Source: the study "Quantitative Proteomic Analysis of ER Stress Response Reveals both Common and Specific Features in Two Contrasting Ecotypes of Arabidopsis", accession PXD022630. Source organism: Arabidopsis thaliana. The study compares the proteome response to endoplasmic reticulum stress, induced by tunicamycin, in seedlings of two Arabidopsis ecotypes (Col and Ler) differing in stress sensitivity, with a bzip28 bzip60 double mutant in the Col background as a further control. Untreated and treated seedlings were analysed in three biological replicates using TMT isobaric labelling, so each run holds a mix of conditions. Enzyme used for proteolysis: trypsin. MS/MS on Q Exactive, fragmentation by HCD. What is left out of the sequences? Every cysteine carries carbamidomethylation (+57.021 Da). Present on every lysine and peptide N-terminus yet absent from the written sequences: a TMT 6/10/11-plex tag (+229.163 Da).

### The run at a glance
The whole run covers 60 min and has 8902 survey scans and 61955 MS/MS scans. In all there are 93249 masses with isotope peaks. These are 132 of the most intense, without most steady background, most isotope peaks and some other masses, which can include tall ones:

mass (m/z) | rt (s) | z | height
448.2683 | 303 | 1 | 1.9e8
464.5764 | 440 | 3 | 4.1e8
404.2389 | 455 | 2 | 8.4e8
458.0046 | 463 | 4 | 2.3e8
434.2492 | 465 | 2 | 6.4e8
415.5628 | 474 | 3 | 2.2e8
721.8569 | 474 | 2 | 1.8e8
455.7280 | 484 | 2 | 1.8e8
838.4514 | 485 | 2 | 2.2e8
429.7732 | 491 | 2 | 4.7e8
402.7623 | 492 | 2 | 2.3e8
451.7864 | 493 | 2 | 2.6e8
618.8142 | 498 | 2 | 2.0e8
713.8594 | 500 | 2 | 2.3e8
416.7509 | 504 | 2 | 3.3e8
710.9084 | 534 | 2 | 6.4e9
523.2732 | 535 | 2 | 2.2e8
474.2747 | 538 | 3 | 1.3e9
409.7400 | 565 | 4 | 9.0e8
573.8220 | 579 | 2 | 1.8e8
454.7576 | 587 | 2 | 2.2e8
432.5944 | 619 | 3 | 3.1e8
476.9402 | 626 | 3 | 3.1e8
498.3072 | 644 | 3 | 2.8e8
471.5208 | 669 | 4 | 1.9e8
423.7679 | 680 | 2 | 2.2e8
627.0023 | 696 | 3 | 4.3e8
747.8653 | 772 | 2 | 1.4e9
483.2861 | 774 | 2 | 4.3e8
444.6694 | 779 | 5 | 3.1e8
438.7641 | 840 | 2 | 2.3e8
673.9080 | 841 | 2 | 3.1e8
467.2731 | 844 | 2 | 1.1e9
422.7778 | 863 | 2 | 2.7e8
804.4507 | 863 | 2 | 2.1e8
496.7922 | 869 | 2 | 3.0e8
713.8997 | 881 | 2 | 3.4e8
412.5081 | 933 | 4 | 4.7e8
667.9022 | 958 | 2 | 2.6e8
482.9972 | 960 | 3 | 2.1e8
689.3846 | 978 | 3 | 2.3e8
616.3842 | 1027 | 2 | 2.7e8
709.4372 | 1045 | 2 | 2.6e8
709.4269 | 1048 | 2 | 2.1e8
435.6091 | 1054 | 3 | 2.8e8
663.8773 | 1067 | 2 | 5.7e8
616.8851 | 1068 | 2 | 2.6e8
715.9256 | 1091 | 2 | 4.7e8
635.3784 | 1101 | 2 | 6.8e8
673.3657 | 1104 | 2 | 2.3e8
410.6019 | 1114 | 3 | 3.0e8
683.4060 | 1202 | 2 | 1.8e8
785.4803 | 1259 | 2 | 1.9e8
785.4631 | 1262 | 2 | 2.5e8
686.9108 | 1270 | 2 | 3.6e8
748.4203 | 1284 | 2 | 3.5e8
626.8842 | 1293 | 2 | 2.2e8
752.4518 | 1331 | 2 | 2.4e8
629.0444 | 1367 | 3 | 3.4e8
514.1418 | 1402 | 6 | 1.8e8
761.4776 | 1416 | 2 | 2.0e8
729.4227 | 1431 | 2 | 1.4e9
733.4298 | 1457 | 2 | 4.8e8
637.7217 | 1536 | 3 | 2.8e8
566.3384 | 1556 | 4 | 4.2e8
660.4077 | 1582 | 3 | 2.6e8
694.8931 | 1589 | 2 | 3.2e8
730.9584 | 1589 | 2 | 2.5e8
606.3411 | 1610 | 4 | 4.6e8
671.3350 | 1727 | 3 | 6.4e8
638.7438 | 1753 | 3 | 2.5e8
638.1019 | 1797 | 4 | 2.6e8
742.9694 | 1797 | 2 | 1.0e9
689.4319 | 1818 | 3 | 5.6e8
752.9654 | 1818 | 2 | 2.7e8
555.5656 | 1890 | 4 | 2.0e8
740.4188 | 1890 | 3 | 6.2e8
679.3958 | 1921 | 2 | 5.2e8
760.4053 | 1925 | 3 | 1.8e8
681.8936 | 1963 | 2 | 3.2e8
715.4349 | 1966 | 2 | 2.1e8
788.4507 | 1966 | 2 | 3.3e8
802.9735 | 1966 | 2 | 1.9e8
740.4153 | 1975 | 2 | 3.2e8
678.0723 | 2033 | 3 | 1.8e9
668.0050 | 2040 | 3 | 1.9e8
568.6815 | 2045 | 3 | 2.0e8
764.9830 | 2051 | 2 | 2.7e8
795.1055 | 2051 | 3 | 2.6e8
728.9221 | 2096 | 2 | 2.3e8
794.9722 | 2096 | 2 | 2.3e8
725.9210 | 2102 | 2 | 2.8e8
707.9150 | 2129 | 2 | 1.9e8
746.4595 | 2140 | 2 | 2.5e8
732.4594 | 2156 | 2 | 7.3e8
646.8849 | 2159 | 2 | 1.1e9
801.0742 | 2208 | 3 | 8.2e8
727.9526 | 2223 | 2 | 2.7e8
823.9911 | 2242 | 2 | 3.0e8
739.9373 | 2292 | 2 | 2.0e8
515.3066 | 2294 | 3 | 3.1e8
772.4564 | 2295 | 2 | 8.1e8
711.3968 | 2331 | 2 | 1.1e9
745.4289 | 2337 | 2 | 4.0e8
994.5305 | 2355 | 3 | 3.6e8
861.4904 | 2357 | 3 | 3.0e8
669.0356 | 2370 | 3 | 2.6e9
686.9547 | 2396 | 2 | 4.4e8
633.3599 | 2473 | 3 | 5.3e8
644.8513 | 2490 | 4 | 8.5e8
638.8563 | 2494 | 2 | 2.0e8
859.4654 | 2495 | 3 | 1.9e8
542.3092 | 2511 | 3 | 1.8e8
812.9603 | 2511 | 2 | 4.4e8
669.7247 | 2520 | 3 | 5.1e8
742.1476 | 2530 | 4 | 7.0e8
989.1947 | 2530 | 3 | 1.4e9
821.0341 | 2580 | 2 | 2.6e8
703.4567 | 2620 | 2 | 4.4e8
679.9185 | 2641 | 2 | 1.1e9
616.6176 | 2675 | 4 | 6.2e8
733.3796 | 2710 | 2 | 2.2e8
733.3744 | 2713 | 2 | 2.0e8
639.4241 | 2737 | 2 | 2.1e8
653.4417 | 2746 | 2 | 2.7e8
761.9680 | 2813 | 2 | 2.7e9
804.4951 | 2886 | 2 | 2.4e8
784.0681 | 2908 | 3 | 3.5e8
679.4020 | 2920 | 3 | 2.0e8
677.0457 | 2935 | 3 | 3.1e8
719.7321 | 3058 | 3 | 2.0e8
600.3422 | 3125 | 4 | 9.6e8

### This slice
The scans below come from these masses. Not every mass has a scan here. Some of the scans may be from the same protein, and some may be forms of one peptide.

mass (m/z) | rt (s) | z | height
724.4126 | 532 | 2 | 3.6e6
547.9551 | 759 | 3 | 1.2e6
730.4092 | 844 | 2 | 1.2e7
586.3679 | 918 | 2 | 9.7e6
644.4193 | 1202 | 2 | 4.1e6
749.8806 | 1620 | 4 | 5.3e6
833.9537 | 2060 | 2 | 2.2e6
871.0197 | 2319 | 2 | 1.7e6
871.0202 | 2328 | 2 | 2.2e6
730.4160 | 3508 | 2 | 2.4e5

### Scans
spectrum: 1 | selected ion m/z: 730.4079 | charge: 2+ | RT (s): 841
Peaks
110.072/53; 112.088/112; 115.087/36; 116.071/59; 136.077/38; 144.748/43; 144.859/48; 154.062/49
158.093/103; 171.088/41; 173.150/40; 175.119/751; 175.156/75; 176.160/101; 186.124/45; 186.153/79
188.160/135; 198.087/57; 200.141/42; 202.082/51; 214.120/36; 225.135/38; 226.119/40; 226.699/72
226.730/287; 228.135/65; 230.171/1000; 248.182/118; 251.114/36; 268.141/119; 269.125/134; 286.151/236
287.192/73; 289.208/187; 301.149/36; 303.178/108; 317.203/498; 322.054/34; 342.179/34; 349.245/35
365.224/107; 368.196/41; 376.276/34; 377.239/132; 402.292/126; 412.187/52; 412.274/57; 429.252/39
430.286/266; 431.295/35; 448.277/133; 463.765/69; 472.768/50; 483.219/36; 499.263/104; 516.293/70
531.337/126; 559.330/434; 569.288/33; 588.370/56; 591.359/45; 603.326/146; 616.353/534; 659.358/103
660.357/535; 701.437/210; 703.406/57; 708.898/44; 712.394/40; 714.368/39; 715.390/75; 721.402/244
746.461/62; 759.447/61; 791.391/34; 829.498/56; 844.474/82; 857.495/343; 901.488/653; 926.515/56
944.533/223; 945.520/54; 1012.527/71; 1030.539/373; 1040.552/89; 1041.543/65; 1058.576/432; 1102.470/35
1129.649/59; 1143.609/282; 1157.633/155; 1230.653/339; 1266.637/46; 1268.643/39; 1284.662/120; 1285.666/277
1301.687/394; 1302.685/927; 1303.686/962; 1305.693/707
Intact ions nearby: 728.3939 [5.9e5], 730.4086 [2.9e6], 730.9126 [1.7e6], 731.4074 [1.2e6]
Ion assignments: y1 +R 175.119; y2 +Q 303.178; y4 +NV 516.293; y5 +S 603.326; y7 +LQ 844.474; y8 +G 901.488; y9 +E 1030.539; y10 +L 1143.609; b1 +S 317.203; b2 +L 430.286; b3 +E 559.330; b4 +G 616.353; b6 +LQ 857.495; b7 +S 944.533; b8 +N 1058.576; b9 +V 1157.633; b10 +Q 1285.666; y1-NH3 158.093; y2-NH3 286.151; y4-NH3 499.263; y6-NH3 714.368; y9-H2O 1012.527; b2-H2O 412.274; b7-H2O 926.515; b8-H2O 1040.552; b8-NH3 1041.543; b10-NH3 1268.643; a1 289.208; a2 402.292; a3 531.337; a6 829.498; a9 1129.649; parent-H2O(2+) 721.402; int. NV-CO 186.124; int. VQ-CO 200.141; int. SN 202.082; int. NV 214.120; int. VQ 228.135; int. SNV 301.149; int. NVQ 342.179; immonium R-NH3 112.088; tag ion 230.171; b2 iso1 431.295; b7 iso1 945.520
Putative peptide: SLEGLQSNVQR, 0.90
From: Large ribosomal subunit protein eL13x (RPL13D, Q9FF90)

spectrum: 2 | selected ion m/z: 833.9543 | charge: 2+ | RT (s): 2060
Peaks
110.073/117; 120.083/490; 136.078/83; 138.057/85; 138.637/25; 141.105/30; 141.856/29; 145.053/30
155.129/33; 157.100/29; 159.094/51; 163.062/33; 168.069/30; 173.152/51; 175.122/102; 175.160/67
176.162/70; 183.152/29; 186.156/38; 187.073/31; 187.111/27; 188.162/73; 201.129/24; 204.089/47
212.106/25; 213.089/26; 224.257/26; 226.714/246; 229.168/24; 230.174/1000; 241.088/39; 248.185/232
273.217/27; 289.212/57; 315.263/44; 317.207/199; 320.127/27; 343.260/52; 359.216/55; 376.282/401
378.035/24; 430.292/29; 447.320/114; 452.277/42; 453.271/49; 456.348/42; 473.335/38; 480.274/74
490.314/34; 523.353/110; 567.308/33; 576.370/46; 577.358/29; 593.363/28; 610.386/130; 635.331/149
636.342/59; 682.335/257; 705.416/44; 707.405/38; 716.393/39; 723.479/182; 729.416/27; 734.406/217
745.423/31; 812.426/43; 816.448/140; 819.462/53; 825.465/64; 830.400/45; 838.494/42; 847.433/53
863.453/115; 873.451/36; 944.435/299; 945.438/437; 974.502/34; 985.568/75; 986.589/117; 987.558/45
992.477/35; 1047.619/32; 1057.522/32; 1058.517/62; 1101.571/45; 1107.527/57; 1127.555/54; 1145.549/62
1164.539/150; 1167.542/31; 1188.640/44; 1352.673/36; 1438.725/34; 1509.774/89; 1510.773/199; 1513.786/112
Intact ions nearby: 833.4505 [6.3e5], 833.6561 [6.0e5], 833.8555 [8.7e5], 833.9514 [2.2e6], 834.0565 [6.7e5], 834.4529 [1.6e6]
Ion assignments: y1 +K 376.282; y2 +F 523.353; y3 +S 610.386; y4 +I 723.479; y5 +D 838.494; y6 +F 985.568; b1 +S 317.207; b2 +Y 480.274; b3 +S 567.308; b4 +D 682.335; b6 +FD 944.435; b7 +I 1057.522; y3-NH3 593.363; a1 289.212; a2 452.277; immonium F 120.083; immonium Y 136.078; tag ion 230.174
Putative peptide: SYSDFDISFK, 0.99
From: Vacuolar-sorting receptor 1 (VSR1, P93026)

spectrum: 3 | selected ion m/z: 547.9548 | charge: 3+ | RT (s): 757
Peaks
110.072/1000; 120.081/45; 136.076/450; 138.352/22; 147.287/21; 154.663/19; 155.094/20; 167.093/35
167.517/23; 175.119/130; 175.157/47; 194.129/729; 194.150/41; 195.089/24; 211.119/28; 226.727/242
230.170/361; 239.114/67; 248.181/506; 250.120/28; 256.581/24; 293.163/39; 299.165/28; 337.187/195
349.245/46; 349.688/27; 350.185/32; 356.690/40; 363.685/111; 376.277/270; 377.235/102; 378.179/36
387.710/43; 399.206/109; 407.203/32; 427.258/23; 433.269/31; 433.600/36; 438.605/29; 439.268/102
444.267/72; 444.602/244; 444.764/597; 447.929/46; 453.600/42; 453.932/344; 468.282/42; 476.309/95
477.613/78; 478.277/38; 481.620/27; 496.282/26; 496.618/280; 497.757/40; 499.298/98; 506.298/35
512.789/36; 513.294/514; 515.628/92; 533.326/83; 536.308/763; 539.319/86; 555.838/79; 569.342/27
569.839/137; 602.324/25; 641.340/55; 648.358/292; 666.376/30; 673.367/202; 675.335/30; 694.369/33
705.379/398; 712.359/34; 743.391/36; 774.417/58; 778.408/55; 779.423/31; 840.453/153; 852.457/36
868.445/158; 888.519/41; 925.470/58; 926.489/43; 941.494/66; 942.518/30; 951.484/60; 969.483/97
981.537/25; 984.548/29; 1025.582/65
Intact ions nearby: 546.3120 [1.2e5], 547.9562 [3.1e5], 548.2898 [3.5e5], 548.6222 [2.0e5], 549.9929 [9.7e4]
Ion assignments: y1 +K 376.277; y2 +C 536.308; y3 +H 673.367; y3(2+) 337.187; y4 +T 774.417; y4(2+) 387.710; y6(2+) +GY 497.757; b1 +F 377.235; b2 +V 476.309; b3 +G 533.326; b4 +D 648.358; b5 +G 705.379; b6 +Y 868.445; b7 +T 969.483; b7-H2O 951.484; a1 349.245; a6 840.453; a7 941.494; immonium H 110.072; immonium F 120.081; immonium Y 136.076; tag ion 230.170
Putative peptide: FVGDGYTHCK, 0.90
From: Vacuolar-sorting receptor 1 (VSR1, P93026)

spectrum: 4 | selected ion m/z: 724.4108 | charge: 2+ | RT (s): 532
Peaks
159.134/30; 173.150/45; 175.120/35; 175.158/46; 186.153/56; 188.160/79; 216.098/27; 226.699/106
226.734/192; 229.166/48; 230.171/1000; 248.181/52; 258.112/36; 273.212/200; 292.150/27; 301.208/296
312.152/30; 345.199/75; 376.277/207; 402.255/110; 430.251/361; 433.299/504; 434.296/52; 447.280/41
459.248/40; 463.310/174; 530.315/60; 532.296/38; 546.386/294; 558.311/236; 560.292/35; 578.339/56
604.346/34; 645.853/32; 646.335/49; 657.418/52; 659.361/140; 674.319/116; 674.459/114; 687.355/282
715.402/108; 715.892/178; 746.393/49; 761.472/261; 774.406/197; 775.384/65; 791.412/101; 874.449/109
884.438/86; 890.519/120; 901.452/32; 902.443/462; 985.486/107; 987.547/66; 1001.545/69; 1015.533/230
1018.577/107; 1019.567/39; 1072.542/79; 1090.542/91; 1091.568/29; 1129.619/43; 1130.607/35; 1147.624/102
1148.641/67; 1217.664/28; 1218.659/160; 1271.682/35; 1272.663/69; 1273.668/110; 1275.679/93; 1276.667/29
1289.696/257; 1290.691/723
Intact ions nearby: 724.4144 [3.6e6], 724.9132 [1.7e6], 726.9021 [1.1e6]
Ion assignments: y1 +K 376.277; y2 +G 433.299; y3 +I 546.386; y5 +SQ 761.472; y6 +E 890.519; y7 +Q 1018.577; y8 +E 1147.624; b1 +A 301.208; b2 +E 430.251; b3 +Q 558.311; b4 +E 687.355; b6 +SQ 902.443; b7 +I 1015.533; b8 +G 1072.542; y4-NH3 657.418; y7-NH3 1001.545; y8-H2O 1129.619; y8-NH3 1130.607; b6-H2O 884.438; a1 273.212; a2 402.255; a3 530.315; a4 659.361; a6 874.449; a7 987.547; parent-H2O(2+) 715.402; int. SQ 216.098; int. EQ 258.112; tag ion 230.171; y2 iso1 434.296; parent-H2O(2+) iso1 715.892; y7 iso1 1019.567; y8 iso1 1148.641
Putative peptide: AEQESQIGK, 0.90
From: Vacuolar-sorting receptor 1 (VSR1, P93026)

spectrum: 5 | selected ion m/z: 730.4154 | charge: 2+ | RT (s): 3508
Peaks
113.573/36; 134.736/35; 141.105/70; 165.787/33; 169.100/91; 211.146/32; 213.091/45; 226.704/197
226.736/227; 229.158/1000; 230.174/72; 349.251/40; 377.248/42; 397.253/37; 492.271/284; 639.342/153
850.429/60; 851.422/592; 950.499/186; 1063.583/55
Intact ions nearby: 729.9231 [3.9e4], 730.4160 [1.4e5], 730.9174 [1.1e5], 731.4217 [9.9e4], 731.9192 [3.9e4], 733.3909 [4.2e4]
Ion assignments: y2 +PL 229.158; y4 +PA 397.253; b1 +F 377.248; b2 +D 492.271; b3 +F 639.342; b5 +PD 851.422; b6 +V 950.499; b7 +L 1063.583; y2-H2O 211.146; a1 349.251; int. PA-CO 141.105; int. PA 169.100; int. PD 213.091; tag ion 230.174
Putative peptide: FDFPDVLPAPL, 0.99
From: 15-cis-phytoene desaturase, chloroplastic/chromoplastic (PDS, Q07356)

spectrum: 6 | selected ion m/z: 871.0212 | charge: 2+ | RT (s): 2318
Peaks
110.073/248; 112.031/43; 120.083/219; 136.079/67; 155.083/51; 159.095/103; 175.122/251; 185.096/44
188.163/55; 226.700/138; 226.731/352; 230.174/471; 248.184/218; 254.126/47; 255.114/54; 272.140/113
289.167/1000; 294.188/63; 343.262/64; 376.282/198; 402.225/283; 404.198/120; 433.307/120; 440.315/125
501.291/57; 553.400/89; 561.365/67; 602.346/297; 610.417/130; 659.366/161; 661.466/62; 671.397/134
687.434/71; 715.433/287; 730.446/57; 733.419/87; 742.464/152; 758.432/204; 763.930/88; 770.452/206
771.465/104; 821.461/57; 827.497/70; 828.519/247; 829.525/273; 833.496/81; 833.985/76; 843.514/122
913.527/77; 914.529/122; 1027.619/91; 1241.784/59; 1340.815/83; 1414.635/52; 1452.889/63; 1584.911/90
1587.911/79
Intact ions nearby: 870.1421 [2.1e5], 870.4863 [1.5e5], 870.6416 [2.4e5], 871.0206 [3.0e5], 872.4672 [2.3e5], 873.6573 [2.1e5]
Ion assignments: y1 +R 175.122; y2 +N 289.167; y3 +N(deam) 404.198; y8 913.527; b2 +GD 402.225; b3 +V 501.291; b4 +T 602.346; b5 +I 715.433; b6 +L 828.519; b12 1452.889; y2-NH3 272.140; a5 687.434; tag ion 230.174
Putative peptide: GDVTILPTLVVN(deam)NR, 0.95
From: Vacuolar-sorting receptor 1 (VSR1, P93026) (or a close relative)

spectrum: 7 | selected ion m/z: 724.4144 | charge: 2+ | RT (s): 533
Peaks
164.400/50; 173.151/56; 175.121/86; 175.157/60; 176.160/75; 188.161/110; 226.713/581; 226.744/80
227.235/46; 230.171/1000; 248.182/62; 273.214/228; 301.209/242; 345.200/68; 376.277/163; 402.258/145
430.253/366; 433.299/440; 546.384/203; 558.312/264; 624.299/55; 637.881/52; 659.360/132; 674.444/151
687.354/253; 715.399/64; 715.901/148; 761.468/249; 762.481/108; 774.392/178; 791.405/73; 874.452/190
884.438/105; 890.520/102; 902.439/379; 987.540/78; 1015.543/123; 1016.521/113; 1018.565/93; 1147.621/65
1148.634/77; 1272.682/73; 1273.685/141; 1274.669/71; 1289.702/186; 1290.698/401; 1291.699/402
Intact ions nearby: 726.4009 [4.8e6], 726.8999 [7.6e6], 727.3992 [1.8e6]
Same precursor as scan 4 and at about the same time. The peaks in common include scan 4's b4, b6, y1, y2, y3, y5, y6 and y8.
Ion assignments: y1 +K 376.277; y2 +G 433.299; y3 +I 546.384; y4 +Q 674.444; y5 +S 761.468; y6 +E 890.520; y8 +EQ 1147.621; b1 +A 301.209; b2 +E 430.253; b3 +Q 558.312; b4 +E 687.354; b5 +S 774.392; b6 +Q 902.439; b6-H2O 884.438; a1 273.214; a2 402.258; a4 659.360; a6 874.452; parent-NH3(2+) 715.901; tag ion 230.171; y5 iso1 762.481; y8 iso1 1148.634
Putative peptide: AEQESQIGK, 0.90
From: Vacuolar-sorting receptor 1 (VSR1, P93026)

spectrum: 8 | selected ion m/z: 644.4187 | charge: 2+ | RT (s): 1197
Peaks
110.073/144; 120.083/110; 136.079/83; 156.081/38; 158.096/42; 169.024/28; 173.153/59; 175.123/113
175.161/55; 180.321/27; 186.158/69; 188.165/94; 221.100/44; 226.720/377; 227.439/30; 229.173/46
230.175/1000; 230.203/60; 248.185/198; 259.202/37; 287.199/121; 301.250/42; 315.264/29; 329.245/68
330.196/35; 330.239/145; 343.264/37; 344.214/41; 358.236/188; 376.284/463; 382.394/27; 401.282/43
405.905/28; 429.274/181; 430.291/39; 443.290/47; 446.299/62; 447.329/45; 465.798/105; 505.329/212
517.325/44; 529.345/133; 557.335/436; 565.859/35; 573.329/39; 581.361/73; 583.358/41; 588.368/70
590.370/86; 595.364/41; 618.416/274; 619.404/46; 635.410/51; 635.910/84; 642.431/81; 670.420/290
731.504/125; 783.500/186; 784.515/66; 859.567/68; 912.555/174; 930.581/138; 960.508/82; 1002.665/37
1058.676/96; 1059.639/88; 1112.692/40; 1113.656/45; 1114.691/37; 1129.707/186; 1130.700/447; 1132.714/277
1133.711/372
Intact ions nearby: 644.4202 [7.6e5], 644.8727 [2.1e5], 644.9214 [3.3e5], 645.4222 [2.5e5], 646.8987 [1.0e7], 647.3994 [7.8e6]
Ion assignments: y1 +K 376.284; y2 +E 505.329; y3 +L 618.416; y4 +I 731.504; y5 +Q 859.567; y5(2+) 430.291; y6(2+) +A 465.798; b1 +G 287.199; b2 +A 358.236; b3 +A 429.274; b4 +Q 557.335; b5 +I 670.420; b6 +L 783.500; b7 +E 912.555; a1 259.202; a2 330.239; a3 401.282; a4 529.345; a5 642.431; parent-H2O(2+) 635.410; parent-NH3(2+) 635.910; tag ion 230.175; b6 iso1 784.515
Putative peptide: GAAQILEK, 0.99
From: Vacuolar-sorting receptor 1 (VSR1, P93026) (or a close relative)

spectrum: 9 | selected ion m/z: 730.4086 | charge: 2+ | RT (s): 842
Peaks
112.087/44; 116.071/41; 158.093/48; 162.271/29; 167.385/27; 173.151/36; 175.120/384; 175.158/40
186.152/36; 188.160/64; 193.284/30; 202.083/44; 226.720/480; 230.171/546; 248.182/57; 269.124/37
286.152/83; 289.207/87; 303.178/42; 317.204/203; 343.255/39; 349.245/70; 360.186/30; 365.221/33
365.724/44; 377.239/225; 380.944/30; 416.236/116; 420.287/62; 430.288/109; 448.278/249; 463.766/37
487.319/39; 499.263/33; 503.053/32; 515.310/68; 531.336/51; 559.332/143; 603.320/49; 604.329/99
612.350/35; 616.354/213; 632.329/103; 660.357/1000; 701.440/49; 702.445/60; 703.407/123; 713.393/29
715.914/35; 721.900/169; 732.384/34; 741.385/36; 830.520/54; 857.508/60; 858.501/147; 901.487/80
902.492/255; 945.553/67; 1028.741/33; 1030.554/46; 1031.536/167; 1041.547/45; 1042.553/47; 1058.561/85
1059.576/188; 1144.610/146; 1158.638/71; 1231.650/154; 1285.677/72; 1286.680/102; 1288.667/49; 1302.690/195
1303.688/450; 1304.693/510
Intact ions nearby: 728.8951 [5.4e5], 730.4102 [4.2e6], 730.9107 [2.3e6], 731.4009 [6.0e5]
Same precursor as scan 1 and at about the same time. Shared peaks include that scan's b3, b4, b6, b8, y1, y2, y5 and y8.
Ion assignments: y1 +R 175.120; y2 +Q 303.178; y5 +SNV 603.320; y8 +GLQ 901.487; b1 +S 317.204; b2 +L 430.288; b3 +E 559.332; b4 +G 616.354; b6 +LQ 857.508; b8 +SN 1058.561; y1-NH3 158.093; y2-NH3 286.152; y4-NH3 499.263; b8-NH3 1041.547; a1 289.207; a3 531.336; parent-NH3(2+) 721.900; immonium R-NH3 112.087; tag ion 230.171; b8-NH3 iso1 1042.553
Putative peptide: SLEGLQSNVQR, 0.90
From: Large ribosomal subunit protein eL13x (RPL13D, Q9FF90)

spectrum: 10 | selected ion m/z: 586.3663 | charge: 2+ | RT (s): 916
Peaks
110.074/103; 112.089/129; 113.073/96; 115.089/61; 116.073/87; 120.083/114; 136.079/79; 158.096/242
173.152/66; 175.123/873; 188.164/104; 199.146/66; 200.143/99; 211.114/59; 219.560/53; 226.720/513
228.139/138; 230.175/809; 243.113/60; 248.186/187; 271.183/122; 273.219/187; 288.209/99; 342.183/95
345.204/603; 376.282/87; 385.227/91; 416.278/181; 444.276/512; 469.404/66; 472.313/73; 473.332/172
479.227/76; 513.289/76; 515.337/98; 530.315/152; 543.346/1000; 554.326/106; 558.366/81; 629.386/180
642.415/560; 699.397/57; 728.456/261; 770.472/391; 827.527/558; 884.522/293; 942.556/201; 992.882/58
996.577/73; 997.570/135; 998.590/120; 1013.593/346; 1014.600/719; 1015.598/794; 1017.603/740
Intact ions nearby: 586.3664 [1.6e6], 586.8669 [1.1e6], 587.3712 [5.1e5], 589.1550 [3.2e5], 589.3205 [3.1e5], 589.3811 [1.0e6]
Ion assignments: y1 +R 175.123; y2 +L 288.209; y4 +QN 530.315; y5 +V 629.386; y6 +V 728.456; y7 +V 827.527; b1 +D 345.204; b2 +V 444.276; b3 +V 543.346; b4 +V 642.415; b5 +Q 770.472; b6 +N 884.522; y1-NH3 158.096; y2-NH3 271.183; y3-NH3 385.227; y4-NH3 513.289; a2 416.278; int. VV 199.146; int. VQ-CO 200.143; int. VQ 228.139; int. QN 243.113; int. VQN 342.183; immonium R-NH3 112.089; tag ion 230.175
Putative peptide: DVVVQNLR, 0.99
From: Vacuolar-sorting receptor 1 (VSR1, P93026)

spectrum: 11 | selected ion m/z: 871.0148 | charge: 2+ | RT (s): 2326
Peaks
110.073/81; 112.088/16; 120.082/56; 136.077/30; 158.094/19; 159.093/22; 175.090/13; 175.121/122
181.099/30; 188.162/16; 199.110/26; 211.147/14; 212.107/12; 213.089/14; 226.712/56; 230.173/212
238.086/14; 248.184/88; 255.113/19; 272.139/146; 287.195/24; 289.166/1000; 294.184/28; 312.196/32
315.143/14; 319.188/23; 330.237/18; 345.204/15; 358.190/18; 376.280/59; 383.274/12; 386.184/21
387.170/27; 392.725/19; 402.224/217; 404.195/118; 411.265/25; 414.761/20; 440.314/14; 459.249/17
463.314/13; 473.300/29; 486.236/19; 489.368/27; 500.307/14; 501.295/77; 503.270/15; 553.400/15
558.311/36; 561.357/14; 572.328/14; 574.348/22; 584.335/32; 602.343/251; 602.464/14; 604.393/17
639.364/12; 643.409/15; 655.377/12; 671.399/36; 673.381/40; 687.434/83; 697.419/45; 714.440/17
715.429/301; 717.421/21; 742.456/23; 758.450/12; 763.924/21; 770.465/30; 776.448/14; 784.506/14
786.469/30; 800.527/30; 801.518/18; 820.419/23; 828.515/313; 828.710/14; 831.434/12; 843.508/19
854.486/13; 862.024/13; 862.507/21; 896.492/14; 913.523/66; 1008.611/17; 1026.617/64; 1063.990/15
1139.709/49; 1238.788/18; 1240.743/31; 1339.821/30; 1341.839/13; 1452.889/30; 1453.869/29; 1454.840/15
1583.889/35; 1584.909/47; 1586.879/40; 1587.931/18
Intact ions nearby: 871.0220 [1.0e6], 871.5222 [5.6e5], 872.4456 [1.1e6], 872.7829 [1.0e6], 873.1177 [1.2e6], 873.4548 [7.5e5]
Same precursor as scan 6 and at about the same time. Shared peaks include scan 6's b3, b4, b5, b6, y1, y2, y3 and y8.
Ion assignments: y1 +R 175.121; y2 +N 289.166; y3 +N(deam) 404.195; y8 913.523; y11 +TIL 1240.743; y12 +V 1339.821; y13 +D 1454.840; b1 +G 287.195; b2 +D 402.224; b3 +V 501.295; b4 +T 602.343; b5 +I 715.429; b6 +L 828.515; b8 +PT 1026.617; b9 +L 1139.709; y1-NH3 158.094; y2-NH3 272.139; y3-H2O 386.184; y3-NH3 387.170; y4-NH3 486.236; y8-NH3 896.492; b4-H2O 584.335; b5-H2O 697.419; b8-H2O 1008.611; a3 473.300; a4 574.348; a5 687.434; a6 800.527; parent-NH3(2+) 862.507; int. PT-H2O 181.099; int. PT 199.110; int. LP 211.147; int. LPT-H2O 294.184; int. LPT 312.196; int. PTLV 411.265; immonium R-NH3 112.088; tag ion 230.173; a6 iso1 801.518
Putative peptide: GDVTILPTLVVN(deam)NR, 0.98
From: Vacuolar-sorting receptor 1 (VSR1, P93026) (or a close relative)

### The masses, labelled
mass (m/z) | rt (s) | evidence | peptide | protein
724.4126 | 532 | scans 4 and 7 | AEQESQIGK | VSR1
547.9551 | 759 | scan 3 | FVGDGYTHCK | VSR1
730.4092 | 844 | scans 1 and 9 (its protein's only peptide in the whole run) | SLEGLQSNVQR | RPL13D (rests on one peptide)
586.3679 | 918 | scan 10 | DVVVQNLR | VSR1
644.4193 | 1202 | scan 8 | GAAQILEK | VSR1 (or a close relative)
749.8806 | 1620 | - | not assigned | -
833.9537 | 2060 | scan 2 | SYSDFDISFK | VSR1
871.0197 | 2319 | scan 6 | GDVTILPTLVVN(deam)NR | VSR1 (or a close relative)
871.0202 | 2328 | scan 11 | GDVTILPTLVVN(deam)NR | VSR1 (or a close relative)
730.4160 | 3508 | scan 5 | FDFPDVLPAPL | PDS

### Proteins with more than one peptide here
- Scans 2, 3, 4, 6, 7, 8, 10 and 11: 6 peptides of Vacuolar-sorting receptor 1 (VSR1, P93026). These scans cover residues 72-81, 214-221, 273-280, 352-360, 364-377 and 452-461 of its 623 residues. 2 of the peptides could also come from a close relative.